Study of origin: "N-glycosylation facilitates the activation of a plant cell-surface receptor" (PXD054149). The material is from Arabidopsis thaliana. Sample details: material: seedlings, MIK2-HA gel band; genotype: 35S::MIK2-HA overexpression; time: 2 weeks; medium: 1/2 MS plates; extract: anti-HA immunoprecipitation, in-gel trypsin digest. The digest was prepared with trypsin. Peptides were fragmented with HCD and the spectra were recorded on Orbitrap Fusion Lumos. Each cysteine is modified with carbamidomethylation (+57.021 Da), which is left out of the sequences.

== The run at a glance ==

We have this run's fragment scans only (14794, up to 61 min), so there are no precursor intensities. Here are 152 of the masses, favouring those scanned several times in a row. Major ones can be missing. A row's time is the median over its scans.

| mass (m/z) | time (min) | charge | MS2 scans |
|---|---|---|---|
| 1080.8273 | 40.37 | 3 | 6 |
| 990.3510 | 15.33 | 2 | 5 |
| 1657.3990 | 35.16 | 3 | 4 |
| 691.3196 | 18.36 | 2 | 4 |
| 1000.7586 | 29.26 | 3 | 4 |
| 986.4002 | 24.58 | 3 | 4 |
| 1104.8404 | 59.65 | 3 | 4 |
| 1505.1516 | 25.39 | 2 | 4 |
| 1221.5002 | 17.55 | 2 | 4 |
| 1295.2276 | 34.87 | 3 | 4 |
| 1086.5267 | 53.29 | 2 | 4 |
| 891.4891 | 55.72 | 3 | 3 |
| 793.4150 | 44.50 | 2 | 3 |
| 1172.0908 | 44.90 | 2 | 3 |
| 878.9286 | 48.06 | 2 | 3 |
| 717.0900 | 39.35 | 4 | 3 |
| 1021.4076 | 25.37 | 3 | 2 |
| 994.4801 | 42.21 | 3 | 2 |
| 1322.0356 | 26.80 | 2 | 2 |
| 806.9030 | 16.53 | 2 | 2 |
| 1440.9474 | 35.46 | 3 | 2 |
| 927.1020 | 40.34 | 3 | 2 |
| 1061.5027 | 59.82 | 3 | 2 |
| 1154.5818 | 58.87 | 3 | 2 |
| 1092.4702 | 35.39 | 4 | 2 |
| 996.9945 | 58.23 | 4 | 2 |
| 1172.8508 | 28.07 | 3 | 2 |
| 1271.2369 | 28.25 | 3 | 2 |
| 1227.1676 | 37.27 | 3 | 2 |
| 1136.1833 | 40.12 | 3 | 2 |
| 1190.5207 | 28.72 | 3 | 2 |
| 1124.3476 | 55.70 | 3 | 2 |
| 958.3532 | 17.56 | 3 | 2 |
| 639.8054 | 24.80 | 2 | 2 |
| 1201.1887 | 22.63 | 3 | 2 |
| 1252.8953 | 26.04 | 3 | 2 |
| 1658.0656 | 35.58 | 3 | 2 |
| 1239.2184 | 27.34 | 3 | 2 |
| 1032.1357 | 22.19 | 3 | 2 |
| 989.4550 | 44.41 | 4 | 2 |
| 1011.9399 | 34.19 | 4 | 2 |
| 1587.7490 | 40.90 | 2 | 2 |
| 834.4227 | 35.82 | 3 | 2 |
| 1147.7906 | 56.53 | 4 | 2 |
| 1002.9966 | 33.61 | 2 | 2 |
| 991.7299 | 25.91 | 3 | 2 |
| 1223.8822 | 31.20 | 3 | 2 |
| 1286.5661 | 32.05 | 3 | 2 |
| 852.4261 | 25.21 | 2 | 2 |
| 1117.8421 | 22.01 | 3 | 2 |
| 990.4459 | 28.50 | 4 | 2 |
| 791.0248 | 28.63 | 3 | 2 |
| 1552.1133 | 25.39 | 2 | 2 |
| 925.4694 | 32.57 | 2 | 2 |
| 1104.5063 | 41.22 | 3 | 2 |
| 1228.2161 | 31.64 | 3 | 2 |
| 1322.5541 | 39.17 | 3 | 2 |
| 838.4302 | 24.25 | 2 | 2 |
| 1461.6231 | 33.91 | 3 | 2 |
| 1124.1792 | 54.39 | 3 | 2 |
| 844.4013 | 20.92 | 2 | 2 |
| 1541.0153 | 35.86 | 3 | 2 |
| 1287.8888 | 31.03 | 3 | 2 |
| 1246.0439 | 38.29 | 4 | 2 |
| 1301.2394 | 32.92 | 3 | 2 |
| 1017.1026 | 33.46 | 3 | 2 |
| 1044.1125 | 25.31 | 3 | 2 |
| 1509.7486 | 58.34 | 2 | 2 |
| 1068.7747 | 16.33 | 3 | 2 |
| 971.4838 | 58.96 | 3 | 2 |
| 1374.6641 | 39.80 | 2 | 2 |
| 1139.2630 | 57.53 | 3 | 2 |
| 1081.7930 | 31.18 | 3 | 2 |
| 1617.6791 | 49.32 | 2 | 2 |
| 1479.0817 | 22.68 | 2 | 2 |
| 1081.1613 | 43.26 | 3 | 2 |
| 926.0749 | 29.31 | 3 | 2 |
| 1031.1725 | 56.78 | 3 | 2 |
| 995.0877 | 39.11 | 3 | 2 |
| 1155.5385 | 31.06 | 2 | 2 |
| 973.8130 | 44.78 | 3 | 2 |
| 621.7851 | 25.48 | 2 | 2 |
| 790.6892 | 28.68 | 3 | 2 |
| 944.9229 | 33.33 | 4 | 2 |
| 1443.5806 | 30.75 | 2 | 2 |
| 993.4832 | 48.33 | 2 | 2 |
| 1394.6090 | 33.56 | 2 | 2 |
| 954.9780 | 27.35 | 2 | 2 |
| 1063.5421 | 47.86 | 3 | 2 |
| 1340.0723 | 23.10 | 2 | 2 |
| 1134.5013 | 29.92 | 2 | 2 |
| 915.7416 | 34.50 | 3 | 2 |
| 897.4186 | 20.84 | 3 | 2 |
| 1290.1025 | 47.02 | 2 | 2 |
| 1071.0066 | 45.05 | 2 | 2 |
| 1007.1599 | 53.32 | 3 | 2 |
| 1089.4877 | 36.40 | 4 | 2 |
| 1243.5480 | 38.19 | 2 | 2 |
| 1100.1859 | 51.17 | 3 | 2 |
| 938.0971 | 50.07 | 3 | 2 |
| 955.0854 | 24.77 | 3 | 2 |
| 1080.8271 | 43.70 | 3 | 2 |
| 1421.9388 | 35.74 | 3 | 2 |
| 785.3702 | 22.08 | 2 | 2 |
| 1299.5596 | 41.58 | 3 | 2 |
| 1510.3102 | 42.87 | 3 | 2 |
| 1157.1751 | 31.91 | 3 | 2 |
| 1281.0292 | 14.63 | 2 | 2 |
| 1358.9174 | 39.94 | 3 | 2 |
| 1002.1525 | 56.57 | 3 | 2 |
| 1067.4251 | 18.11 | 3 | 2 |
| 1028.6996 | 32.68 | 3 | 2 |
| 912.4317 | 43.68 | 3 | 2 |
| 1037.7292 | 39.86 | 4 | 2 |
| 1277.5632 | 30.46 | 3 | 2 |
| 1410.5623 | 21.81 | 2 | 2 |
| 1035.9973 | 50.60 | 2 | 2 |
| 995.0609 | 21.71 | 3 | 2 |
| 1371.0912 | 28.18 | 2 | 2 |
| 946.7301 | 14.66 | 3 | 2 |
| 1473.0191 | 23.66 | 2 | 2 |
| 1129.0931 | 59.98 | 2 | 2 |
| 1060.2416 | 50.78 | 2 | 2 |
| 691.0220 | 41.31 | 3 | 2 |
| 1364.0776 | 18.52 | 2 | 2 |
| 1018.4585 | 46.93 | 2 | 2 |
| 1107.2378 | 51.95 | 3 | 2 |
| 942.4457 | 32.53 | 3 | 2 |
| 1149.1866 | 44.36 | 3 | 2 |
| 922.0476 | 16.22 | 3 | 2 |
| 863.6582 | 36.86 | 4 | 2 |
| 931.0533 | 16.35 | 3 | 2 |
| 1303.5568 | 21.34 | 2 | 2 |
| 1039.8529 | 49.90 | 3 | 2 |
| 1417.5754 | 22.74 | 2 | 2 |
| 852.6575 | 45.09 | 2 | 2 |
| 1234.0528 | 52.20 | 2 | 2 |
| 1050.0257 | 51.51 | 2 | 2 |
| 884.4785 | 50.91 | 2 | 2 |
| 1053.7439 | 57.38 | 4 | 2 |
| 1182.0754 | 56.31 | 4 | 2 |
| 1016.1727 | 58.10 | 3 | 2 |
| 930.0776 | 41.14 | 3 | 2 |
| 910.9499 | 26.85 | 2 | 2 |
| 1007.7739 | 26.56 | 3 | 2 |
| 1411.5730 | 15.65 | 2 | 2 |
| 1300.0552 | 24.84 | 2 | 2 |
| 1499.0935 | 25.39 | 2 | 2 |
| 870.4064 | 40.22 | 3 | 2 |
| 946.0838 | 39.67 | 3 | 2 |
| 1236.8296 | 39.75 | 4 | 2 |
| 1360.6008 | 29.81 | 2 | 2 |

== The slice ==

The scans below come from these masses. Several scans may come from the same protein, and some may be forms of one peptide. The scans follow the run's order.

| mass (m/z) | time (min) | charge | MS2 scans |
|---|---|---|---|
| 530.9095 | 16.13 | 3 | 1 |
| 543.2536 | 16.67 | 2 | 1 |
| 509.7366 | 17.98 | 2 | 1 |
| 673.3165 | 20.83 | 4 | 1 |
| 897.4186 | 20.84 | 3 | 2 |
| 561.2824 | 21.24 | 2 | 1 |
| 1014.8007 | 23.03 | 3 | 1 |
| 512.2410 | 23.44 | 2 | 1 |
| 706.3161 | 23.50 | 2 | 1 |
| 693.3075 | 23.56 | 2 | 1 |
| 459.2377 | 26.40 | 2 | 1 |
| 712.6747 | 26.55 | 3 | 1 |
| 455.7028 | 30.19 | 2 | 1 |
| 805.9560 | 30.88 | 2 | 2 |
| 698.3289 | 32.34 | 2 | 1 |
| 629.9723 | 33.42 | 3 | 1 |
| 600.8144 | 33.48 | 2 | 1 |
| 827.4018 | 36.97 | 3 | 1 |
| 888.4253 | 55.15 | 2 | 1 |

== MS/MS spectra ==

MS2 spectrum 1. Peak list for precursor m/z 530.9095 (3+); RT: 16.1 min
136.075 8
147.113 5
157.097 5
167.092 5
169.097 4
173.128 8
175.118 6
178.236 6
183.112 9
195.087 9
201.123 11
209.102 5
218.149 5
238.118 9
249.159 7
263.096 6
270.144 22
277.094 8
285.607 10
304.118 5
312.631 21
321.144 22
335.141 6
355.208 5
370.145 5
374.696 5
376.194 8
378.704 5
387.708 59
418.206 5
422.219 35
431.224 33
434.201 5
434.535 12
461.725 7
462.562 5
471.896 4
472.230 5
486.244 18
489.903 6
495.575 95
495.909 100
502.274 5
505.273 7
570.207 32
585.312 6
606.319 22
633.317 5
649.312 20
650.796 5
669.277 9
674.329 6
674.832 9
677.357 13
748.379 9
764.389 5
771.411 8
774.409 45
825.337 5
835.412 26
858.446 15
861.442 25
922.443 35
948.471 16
Candidate: GHM(ox)NNVSSVM(ox)FHAK
ID confidence: confident, 99%
Explained peaks: y8 at 922.443; b5 at 570.207; y7 at 835.412; y5 at 649.312; y8-CH4SO at 858.446; y2-NH3 at 201.123; b5++ at 285.607; b6 at 669.277; b2 at 195.087; y6 at 748.379; b5-NH3++ at 277.094; y7-CH4SO at 771.411; y8++ at 461.725; b6++ at 335.141; y5-CH4SO at 585.312; y4 at 502.274; y3 at 355.208; y6++ at 374.696; a2 at 167.092; b7-NH3++ at 370.145; b8-H2O at 825.337; y7++ at 418.206; y2 at 218.149; y1 at 147.113

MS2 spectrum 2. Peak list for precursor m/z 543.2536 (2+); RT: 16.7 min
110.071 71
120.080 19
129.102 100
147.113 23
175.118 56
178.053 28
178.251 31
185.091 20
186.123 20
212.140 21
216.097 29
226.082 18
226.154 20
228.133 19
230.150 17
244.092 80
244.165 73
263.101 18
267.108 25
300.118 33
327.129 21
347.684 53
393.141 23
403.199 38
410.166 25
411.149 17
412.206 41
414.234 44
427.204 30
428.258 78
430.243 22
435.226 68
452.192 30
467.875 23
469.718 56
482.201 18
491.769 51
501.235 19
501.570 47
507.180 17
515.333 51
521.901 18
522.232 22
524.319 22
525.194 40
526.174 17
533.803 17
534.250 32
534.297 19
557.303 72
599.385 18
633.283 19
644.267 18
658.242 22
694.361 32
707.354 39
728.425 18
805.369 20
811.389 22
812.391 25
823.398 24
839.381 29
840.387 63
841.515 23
Candidate: FDEHEGPVR
ID confidence: fairly confident, 90%
Explained peaks: y4 at 428.258; y5 at 557.303; imm. H at 110.071; y1 at 175.118; y8++ at 469.718; y6++ at 347.684; y7++ at 412.206; y7-H2O++ at 403.199; y6 at 694.361; prec-H2O++ at 534.250; y7 at 823.398; b5 at 658.242; imm. F at 120.080; b2 at 263.101

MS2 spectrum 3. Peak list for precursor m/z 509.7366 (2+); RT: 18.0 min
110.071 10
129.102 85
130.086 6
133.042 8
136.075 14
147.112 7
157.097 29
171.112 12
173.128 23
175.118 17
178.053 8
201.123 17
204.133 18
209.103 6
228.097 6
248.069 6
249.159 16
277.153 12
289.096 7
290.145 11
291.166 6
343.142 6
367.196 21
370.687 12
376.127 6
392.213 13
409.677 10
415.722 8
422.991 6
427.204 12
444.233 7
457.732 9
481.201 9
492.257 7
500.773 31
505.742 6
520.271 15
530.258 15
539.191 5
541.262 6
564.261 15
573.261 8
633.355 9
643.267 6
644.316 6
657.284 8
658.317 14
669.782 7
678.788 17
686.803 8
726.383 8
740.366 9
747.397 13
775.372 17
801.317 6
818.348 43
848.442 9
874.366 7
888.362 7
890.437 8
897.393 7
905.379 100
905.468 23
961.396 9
Candidate: ISCQYYGK
ID confidence: confident, 99%
Explained peaks: y7 at 905.379; y1-H2O at 129.102; y6 at 818.348; a2 at 173.128; y3 at 367.196; y2 at 204.133; b2 at 201.123; y4 at 530.258; imm. Y at 136.075; y5 at 658.317; y6++ at 409.677; imm. C(cam) at 133.042; y1 at 147.112; internal SCQ at 376.127; b3-H2O at 343.142; y6-NH3 at 801.317; y1-NH3 at 130.086; internal SCQY at 539.191
Probably co-isolated: LGTNLQTSGK [z=2] - b2 at 171.112; y3 at 291.166; y4 at 392.213; y5 at 520.271; y6 at 633.355; y7 at 747.397; y8 at 848.442; y9 at 905.468

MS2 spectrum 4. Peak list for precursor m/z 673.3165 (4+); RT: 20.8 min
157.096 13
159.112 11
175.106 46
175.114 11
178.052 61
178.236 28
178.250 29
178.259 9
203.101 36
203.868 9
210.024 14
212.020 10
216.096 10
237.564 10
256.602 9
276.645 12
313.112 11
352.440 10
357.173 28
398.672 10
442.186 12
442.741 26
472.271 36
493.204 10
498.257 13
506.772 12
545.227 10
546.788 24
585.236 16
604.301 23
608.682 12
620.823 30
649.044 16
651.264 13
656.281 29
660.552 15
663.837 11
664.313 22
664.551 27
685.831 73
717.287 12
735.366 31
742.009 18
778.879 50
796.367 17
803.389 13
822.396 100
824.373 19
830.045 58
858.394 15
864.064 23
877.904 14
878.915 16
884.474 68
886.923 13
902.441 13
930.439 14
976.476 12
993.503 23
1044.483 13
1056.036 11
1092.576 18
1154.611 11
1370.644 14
Candidate: TTTYHNNSQSSVYDVNNKNQTFK
ID confidence: fairly confident, 90%
Explained peaks: y14++ at 822.396; y11++ at 685.831; y21+++ at 830.045; y13++ at 778.879; a2 at 175.106; b2 at 203.101; y12++ at 735.366; y9++ at 546.788; y10++ at 604.301; y8 at 993.503; y9 at 1092.576; y19+++ at 742.009; y20+++ at 796.367; y15-NH3++ at 877.904; y11 at 1370.644; y8-NH3 at 976.476

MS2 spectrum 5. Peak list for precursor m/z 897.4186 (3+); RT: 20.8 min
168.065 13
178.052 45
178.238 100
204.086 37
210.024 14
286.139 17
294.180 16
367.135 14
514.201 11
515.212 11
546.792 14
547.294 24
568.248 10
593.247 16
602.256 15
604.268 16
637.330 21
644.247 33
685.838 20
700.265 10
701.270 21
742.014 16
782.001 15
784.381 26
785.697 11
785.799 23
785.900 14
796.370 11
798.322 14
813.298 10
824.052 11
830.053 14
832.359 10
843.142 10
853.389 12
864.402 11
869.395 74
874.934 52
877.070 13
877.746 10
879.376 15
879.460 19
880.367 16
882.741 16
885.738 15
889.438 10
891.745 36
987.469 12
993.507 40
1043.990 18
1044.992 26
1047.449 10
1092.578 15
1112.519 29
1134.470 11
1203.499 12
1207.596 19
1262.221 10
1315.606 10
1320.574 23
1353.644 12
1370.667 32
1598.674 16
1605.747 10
Same neutral mass as scan 4, at another charge and at about the same time. Shared peaks include that scan's y8, y9, y9++, y11, y11++, y20+++ and y21+++.
Candidate: TTTYHNNSQSSVYDVNNKNQTFK
ID confidence: confident, 99%
Explained peaks: y8 at 993.507; prec-NH3+++ at 891.745; y11 at 1370.667; y19++ at 1112.519; b12 at 1320.574; y5 at 637.330; y11++ at 685.838; y10 at 1207.596; y7 at 879.460; y18++ at 1043.990; b3-H2O at 286.139; b5 at 604.268; b14 at 1598.674; y2 at 294.180; b11-H2O++ at 602.256; y9 at 1092.578; y9++ at 546.792; y21+++ at 830.053; y11-NH3 at 1353.644; b11-H2O at 1203.499; b10 at 1134.470; y20+++ at 796.370; b7 at 832.359; b9 at 1047.449

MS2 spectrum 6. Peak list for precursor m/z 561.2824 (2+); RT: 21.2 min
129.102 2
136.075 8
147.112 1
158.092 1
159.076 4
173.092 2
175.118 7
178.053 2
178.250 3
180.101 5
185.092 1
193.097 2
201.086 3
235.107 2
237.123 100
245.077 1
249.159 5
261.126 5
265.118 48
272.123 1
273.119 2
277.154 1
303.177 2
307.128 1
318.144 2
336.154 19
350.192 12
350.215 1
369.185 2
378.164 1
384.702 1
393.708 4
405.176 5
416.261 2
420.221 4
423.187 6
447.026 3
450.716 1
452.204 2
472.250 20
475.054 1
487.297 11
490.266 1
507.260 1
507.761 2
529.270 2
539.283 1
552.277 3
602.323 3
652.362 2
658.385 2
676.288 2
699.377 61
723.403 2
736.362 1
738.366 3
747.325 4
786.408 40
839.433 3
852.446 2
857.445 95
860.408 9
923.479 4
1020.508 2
Candidate: TYASPDAIQR
ID confidence: confident, 99%
Explained peaks: a2 at 237.123; y8 at 857.445; y6 at 699.377; b2 at 265.118; y7 at 786.408; b3 at 336.154; y6++ at 350.192; y4 at 487.297; imm. Y at 136.075; y1 at 175.118; b4 at 423.187; b4-H2O at 405.176; internal AS at 159.076; y8-H2O++ at 420.221; y7++ at 393.708; prec-H2O++ at 552.277; y8-H2O at 839.433; y5 at 602.323; y9 at 1020.508; b3-H2O at 318.144; internal YA at 235.107; y3 at 416.261; y2 at 303.177; y7-H2O++ at 384.702; y1-NH3 at 158.092; internal SP at 185.092

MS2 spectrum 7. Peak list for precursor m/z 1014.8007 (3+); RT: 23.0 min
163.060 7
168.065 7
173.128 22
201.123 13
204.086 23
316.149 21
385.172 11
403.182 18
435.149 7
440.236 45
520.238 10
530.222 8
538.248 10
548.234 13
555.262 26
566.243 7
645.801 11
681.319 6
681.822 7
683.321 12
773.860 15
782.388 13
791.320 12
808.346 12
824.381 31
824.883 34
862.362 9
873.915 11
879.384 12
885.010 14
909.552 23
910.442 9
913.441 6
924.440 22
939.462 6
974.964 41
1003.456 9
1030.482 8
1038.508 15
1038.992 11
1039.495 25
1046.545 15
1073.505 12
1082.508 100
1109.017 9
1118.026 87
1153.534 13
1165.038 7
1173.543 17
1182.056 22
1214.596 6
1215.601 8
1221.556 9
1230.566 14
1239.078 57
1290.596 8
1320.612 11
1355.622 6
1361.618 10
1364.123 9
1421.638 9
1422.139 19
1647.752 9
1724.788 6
Candidate: SLDSYNQASQTTVTGQAHDQQVQN(deam)GHAR
ID confidence: confident, 99%
Explained peaks: y20++ at 1082.508; y21++ at 1118.026; y23++ at 1239.078; y4 at 440.236; y18++ at 974.964; y15++ isotope at 824.883; y15++ at 824.381; y5 at 555.262; y19++ isotope at 1039.495; y17++ at 924.440; a2 at 173.128; y22++ at 1182.056; b3 at 316.149; y26++ isotope at 1422.139; b4 at 403.182; y22-NH3++ at 1173.543; y14++ at 773.860; y9 at 1038.508; y23-NH3++ at 1230.566; b2 at 201.123; y7 at 782.388; b5-H2O at 548.234; y10 at 1153.534; y6 at 683.321; b7-NH3 at 791.320; b7 at 808.346; b8 at 879.384; y20-H2O++ at 1073.505; y16++ at 873.915; y19++ at 1038.992; y24++ at 1320.612; b4-H2O at 385.172; y11++ at 645.801; a5 at 538.248; y12 at 1361.618; b8-NH3 at 862.362; y21-H2O++ at 1109.017; y25++ at 1364.123; y8 at 910.442; y15 at 1647.752; y26++ at 1421.638; y19-NH3++ at 1030.482; y11 at 1290.596; y12++ isotope at 681.822; b5 at 566.243; y25-NH3++ at 1355.622; y12++ at 681.319

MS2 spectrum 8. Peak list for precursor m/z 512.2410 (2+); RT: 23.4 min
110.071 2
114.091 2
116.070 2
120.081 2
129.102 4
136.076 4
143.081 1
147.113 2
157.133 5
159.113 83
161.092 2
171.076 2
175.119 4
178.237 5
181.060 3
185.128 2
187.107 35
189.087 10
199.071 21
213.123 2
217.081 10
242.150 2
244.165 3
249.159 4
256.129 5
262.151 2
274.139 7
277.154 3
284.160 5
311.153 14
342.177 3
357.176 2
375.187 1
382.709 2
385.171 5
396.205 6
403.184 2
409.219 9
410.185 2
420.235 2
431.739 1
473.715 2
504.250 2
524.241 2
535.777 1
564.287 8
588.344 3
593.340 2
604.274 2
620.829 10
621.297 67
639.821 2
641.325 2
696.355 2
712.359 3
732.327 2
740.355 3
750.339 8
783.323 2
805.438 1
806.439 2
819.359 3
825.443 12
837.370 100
Candidate: SVSEPDFSR
ID confidence: confident, 99%
Explained peaks: y7 at 837.370; a2 at 159.113; y5 at 621.297; b2 at 187.107; internal SE-H2O at 199.071; y5++ at 311.153; internal SE at 217.081; internal SE-CO at 189.087; y3 at 409.219; y6 at 750.339; b3 at 274.139; b4-H2O at 385.171; b3-H2O at 256.129; y1 at 175.119; y7-H2O at 819.359; y6-H2O at 732.327; imm. F at 120.081; y2 at 262.151; y5-NH3 at 604.274; y7-H2O++ at 410.185; y4 at 524.241; b4 at 403.184; a4 at 375.187

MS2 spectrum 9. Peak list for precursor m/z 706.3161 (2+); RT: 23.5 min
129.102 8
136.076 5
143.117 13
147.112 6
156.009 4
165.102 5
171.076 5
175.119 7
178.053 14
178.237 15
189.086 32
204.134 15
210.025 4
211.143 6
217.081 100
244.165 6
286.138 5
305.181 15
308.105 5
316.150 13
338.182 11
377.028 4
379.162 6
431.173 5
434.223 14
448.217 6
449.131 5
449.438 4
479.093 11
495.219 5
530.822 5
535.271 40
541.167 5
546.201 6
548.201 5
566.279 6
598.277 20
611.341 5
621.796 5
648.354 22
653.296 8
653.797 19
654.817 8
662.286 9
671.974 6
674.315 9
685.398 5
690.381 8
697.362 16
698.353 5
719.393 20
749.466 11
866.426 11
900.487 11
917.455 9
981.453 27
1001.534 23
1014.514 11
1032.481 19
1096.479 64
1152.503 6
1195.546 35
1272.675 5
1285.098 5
Candidate: SEVDDM(ox)ALTETGK
ID confidence: confident, 99%
Explained peaks: b2 at 217.081; y10 at 1096.479; y5 at 535.271; y11 at 1195.546; a2 at 189.086; y9 at 981.453; y6 at 648.354; y7 at 719.393; y11++ at 598.277; y12-H2O++ at 653.797; y10-CH4SO at 1032.481; y2 at 204.134; y3 at 305.181; y4 at 434.223; b3 at 316.150; y8 at 866.426; prec-CH4SO++ at 674.315; y9-CH4SO at 917.455; y1-H2O at 129.102; y1 at 147.112; y11-CH4SO++ at 566.279; b5 at 546.201; b4 at 431.173; internal DDM(ox)A at 449.131

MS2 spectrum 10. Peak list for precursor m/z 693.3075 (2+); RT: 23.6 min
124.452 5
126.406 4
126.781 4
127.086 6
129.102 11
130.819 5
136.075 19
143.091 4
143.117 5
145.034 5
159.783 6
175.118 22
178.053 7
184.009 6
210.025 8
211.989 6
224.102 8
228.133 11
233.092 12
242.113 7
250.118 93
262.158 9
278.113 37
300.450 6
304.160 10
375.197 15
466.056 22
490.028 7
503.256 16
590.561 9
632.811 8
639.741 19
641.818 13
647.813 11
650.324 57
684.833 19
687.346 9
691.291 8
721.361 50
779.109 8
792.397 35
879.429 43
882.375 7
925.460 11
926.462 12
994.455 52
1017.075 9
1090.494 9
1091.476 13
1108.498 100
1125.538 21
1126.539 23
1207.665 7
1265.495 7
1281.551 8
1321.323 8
Candidate: NYNDSAAFQAER
ID confidence: confident, 99%
Explained peaks: y10 at 1108.498; a2 at 250.118; y5 at 650.324; y9 at 994.455; y6 at 721.361; y8 at 879.429; b2 at 278.113; y7 at 792.397; y1 at 175.118; imm. Y at 136.075; y4 at 503.256; y3 at 375.197; y10-NH3 at 1091.476; y2 at 304.160; y10-H2O at 1090.494

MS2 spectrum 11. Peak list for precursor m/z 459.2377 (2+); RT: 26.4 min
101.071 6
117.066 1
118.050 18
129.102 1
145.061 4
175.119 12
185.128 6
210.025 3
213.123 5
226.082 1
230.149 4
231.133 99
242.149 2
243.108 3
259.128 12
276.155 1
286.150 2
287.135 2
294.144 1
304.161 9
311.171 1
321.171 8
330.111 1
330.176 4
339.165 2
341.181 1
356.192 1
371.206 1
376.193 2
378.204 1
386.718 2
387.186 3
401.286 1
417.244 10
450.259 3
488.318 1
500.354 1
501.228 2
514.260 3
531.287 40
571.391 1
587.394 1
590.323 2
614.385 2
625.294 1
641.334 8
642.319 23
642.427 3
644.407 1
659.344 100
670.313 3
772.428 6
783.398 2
Candidate: GLSENLER
ID confidence: leaning, 65%
Other possibilities: other [doubtful, 35%]
Explained peaks: y4 at 531.287; y5-H2O at 642.319; y1 at 175.119; y3 at 417.244; y2 at 304.161; a3 at 230.149; y4-NH3 at 514.260; b4 at 387.186; y2-H2O at 286.150; b5 at 501.228; y2-NH3 at 287.135

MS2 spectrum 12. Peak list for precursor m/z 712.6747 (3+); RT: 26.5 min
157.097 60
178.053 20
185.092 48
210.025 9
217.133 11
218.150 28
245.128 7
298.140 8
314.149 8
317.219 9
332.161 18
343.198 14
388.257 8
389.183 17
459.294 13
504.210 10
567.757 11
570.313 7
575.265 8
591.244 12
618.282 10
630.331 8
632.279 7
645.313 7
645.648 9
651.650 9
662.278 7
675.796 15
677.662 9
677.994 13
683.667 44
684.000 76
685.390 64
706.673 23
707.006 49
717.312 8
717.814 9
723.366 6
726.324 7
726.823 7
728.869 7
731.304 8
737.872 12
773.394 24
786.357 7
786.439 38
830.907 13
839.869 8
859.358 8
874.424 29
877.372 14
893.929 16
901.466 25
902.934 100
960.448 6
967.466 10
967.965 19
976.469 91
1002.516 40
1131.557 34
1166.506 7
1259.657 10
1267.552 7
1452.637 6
Candidate: SPFGSDASQKETDTPEAAVAK
ID confidence: confident, 99%
Explained peaks: y18++ at 902.934; y19++ at 976.469; y20+++ isotope at 684.000; y7 at 685.390; a2 at 157.097; prec-NH3+++ at 707.006; b2 at 185.092; y20+++ at 683.667; y10 at 1002.516; y8 at 786.439; y11 at 1131.557; y17++ at 874.424; y2 at 218.150; y9 at 901.466; y15++ at 773.394; prec-H2O+++ at 706.673; y19-H2O++ isotope at 967.965; b3 at 332.161; b4 at 389.183; y18-H2O++ at 893.929; b13++ at 675.796; b9 at 877.372; y7++ at 343.198; y5 at 459.294; y16++ at 830.907; b6 at 591.244; y14++ at 737.872; internal PF-CO at 217.133; b11++ at 567.757; b12++ at 618.282; y12 at 1259.657; y19-H2O++ at 967.466; internal PFGSD at 504.210; y3 at 317.219; b14-H2O++ isotope at 717.814; y12++ at 630.331; internal PEA at 298.140; b8-H2O at 731.304; b3-H2O at 314.149; y4 at 388.257; b14-H2O++ at 717.312; b9-H2O at 859.358; y14-H2O++ at 728.869; b14++ isotope at 726.823; b7 at 662.278; internal PF at 245.128; b14++ at 726.324

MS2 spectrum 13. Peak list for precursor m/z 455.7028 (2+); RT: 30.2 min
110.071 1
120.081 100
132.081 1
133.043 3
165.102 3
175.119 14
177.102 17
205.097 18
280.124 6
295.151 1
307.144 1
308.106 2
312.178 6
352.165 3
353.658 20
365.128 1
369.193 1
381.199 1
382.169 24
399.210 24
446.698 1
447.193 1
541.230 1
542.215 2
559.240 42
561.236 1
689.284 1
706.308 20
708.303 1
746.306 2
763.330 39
Candidate: no confident match

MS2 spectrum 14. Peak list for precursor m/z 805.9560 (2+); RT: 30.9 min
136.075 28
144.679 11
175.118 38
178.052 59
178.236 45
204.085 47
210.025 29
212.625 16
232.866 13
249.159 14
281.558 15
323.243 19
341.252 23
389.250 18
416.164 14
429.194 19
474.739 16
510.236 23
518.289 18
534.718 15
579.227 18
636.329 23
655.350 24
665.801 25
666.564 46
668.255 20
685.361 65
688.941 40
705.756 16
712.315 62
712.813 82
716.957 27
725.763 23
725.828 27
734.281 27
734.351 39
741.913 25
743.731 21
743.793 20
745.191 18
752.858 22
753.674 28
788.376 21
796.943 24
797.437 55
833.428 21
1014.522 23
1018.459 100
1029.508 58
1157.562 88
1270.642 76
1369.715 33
Candidate: KLVLQCTLHETIR
ID confidence: confident, 99%
Explained peaks: y9 at 1157.562; y10 at 1270.642; y11++ at 685.361; y8 at 1029.508; prec-NH3++ at 797.437; y1 at 175.118; y11 at 1369.715; prec-H2O++ at 796.943; y5 at 655.350; b3 at 341.252; b3-H2O at 323.243; y4 at 518.289; y3 at 389.250

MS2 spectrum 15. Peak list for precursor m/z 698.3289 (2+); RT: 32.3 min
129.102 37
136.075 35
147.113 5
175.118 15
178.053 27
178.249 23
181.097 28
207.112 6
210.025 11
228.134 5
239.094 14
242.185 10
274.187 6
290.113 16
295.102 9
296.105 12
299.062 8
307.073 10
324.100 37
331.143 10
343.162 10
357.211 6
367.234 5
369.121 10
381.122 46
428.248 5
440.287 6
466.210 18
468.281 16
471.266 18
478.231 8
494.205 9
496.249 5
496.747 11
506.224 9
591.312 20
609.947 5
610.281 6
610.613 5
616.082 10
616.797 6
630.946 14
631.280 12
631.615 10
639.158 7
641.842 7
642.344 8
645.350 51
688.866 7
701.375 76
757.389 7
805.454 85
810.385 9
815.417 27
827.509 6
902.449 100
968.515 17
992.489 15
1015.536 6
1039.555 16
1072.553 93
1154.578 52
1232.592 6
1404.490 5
Candidate: YCGISNPACVVR
ID confidence: confident, 99%
Explained peaks: y8 at 902.449; y10 at 1072.553; y6 at 701.375; b3 at 381.122; b2 at 324.100; imm. Y at 136.075; y7 at 815.417; a4 at 466.210; y1 at 175.118; a2 at 296.105; internal CGI at 331.143; b4 at 494.205; y9 at 1015.536; y2 at 274.187; y11 at 1232.592; y11++ at 616.797

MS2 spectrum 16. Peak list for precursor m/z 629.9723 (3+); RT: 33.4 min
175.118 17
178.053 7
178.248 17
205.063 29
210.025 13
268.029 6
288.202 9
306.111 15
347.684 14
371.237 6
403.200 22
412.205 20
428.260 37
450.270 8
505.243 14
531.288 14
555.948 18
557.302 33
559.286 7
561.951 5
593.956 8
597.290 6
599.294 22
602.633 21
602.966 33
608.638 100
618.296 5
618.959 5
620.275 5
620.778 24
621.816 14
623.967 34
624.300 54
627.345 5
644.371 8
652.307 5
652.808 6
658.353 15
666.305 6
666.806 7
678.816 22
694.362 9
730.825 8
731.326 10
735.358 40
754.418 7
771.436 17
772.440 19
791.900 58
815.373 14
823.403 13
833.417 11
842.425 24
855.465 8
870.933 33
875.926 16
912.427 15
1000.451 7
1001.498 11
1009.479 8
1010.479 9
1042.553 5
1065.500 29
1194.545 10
Compared with scan 2, this peptide measures about 802.40 Da heavier. The peaks in common include scan 2's y1, y4, y5, y6, y6++, y7 and y7++. Shifted by that mass, divided by the ion's charge: scan 2's b2 to 1065.500 (b9 here), y8++ to 870.933 (y15++ here).
Candidate: M(ox)GTLIDRFDEHEGPVR
ID confidence: confident, 99%
Explained peaks: prec-CH4SO+++ at 608.638; y13++ at 791.900; prec-NH3+++ at 624.300; y12++ at 735.358; y4 at 428.260; prec-H2O+++ at 623.967; y15++ at 870.933; y5 at 557.302; b2 at 205.063; b9 at 1065.500; y14++ at 842.425; y11++ at 678.816; y7-H2O++ at 403.200; y7++ at 412.205; y1 at 175.118; b3 at 306.111; y6++ at 347.684; y7 at 823.403; y14-H2O++ at 833.417; b9-CH4SO at 1001.498; b10 at 1194.545; b12++ isotope at 731.326; y6 at 694.362; b12++ at 730.825; b11++ isotope at 666.806; b11++ at 666.305; y3 at 371.237; y14+++ at 561.951

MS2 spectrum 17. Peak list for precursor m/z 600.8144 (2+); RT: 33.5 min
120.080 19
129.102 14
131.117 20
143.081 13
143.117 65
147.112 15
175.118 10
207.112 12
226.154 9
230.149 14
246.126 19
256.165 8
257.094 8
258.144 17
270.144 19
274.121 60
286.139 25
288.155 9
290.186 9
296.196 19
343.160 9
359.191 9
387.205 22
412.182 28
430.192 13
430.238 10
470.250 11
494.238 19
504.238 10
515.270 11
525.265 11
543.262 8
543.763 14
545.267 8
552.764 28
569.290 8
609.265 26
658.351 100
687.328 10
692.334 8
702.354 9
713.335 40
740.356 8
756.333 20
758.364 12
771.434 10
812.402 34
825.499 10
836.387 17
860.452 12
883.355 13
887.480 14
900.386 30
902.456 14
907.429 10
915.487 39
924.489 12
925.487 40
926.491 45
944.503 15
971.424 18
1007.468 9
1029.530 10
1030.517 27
Candidate: LCLVGADHWK selected as M+2
ID confidence: fairly confident, 90%
Explained peaks: b2 at 274.121; y8 isotope at 926.491; y8 at 925.487; y6 at 713.335; y7 at 812.402; b3 at 387.205; a2 at 246.126; y1 at 147.112; y9++ isotope at 543.763; y1-H2O at 129.102; y3 at 470.250; internal VGAD at 343.160; y9++ at 543.262

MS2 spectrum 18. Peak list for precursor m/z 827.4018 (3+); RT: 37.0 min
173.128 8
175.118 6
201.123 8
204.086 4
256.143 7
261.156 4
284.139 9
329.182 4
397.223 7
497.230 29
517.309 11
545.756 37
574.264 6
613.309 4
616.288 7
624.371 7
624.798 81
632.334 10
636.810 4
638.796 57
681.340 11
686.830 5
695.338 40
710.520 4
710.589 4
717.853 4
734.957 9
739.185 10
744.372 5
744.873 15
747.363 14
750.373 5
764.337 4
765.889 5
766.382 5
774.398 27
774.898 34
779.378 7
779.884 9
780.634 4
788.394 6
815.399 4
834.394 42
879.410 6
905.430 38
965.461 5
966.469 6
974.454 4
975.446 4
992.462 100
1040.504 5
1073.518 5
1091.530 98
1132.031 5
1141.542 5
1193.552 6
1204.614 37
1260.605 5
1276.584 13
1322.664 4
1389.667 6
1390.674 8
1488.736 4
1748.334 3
Candidate: TVQFHHENPWIVSASDDQTIR
ID confidence: confident, 99%
Explained peaks: y9 at 992.462; y10 at 1091.530; b10++ at 638.796; y7 at 834.394; b11++ at 695.338; y8 at 905.430; b9++ at 545.756; y11 at 1204.614; b8++ at 497.230; b12++ at 744.873; y6 at 747.363; b10 at 1276.584; y4 at 517.309; y5 at 632.334; b13-H2O++ isotope at 779.884; internal PW at 284.139; b2 at 201.123; a2 at 173.128; b11 isotope at 1390.674; internal PWI at 397.223; internal PW-CO at 256.143; b13-H2O++ at 779.378; b13++ at 788.394; b7 at 879.410; y1 at 175.118; b11 at 1389.667; y19-NH3++ at 1132.031; b6 at 750.373; y10-H2O at 1073.518; b11-NH3++ at 686.830; y13++ at 744.372; b8-H2O at 975.446; b3 at 329.182; b14-NH3++ at 815.399; y9-H2O at 974.454; b12 at 1488.736; b5 at 613.309

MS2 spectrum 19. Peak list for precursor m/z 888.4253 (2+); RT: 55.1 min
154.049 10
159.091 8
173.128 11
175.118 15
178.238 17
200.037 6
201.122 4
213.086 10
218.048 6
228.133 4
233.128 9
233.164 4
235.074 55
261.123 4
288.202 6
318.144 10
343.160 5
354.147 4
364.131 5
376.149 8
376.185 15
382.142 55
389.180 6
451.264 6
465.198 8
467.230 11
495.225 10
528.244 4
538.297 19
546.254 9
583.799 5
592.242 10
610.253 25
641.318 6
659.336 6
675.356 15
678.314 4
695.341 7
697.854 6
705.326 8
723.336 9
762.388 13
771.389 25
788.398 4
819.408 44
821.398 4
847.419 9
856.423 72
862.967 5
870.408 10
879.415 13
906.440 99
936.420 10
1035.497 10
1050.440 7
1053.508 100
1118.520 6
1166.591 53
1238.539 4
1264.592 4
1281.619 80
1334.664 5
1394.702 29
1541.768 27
Candidate: SM(ox)FLDLFSGSHSYLR
ID confidence: confident, 99%
Explained peaks: y9 at 1053.508; y8 at 906.440; y11 at 1281.619; prec-CH4SO++ at 856.423; b2 at 235.074; b3 at 382.142; y10 at 1166.591; y7 at 819.408; y12 at 1394.702; y13 at 1541.768; y13++ at 771.389; b5 at 610.253; y4 at 538.297; internal FLD at 376.185; y5 at 675.356; y1 at 175.118; prec-H2O++ at 879.415; y6 at 762.388; a4 at 467.230; b5-H2O at 592.242; y9-H2O at 1035.497; b4 at 495.225; b7 at 870.408; b3-CH4SO at 318.144; b6 at 723.336; b5-CH4SO at 546.254; b6-H2O at 705.326; a6 at 695.341; y3 at 451.264; y12++ at 697.854; b6-CH4SO at 659.336; y11++ at 641.318; y2 at 288.202; b3-H2O at 364.131; y10++ at 583.799; y11-NH3 at 1264.592; a3 at 354.147; b11 at 1238.539

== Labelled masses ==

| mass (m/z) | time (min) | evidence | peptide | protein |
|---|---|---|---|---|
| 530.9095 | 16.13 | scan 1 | GHM(ox)NNVSSVM(ox)FHAK | At2g21390 (or a close relative) |
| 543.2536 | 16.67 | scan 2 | FDEHEGPVR | At2g21390 (or a close relative) |
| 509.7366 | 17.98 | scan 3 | ISCQYYGK | MAG5 (or a close relative) |
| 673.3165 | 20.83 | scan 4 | TTTYHNNSQSSVYDVNNKNQTFK | MAG5 |
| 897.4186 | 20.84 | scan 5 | TTTYHNNSQSSVYDVNNKNQTFK | MAG5 |
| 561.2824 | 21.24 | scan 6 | TYASPDAIQR | MAG5 |
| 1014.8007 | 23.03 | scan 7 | SLDSYNQASQTTVTGQAHDQQVQN(deam)GHAR | MAG5 |
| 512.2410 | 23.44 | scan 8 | SVSEPDFSR | MAG5 |
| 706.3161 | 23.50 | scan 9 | SEVDDM(ox)ALTETGK | MAG5 |
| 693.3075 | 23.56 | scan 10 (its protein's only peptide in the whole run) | NYNDSAAFQAER | ABCB6 (rests on one peptide) |
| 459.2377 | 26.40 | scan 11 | GLSENLER (uncertain) | - |
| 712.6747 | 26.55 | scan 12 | SPFGSDASQKETDTPEAAVAK | MAG5 |
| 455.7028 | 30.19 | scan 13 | unlabelled | - |
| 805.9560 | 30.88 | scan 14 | KLVLQCTLHETIR | At2g21390 (or a close relative) |
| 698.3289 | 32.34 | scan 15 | YCGISNPACVVR | UPF1 |
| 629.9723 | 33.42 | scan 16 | M(ox)GTLIDRFDEHEGPVR | At2g21390 (or a close relative) |
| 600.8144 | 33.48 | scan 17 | LCLVGADHWK selected as M+2 | MAG5 (or a close relative) |
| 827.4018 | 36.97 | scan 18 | TVQFHHENPWIVSASDDQTIR | At2g21390 |
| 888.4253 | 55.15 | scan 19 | SM(ox)FLDLFSGSHSYLR | At2g21390 |

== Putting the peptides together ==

- Scans 1, 2, 14, 16, 18 and 19: 6 peptides of Coatomer subunit alpha-2 (At2g21390, Q9SJT9). These scans cover residues 40-55, 98-118, 246-259, 519-531 and 952-966 of its 1218 residues. 4 of the peptides could also come from a close relative.
- Scans 3, 4, 5, 6, 7, 8, 9, 12 and 17: 8 peptides of Protein transport protein SEC16A homolog (MAG5, Q9FGK9). These scans cover residues 118-130, 339-389, 639-646, 649-669, 844-853, 857-866 and 1028-1036 of its 1350 residues. 2 of the peptides could also come from a close relative.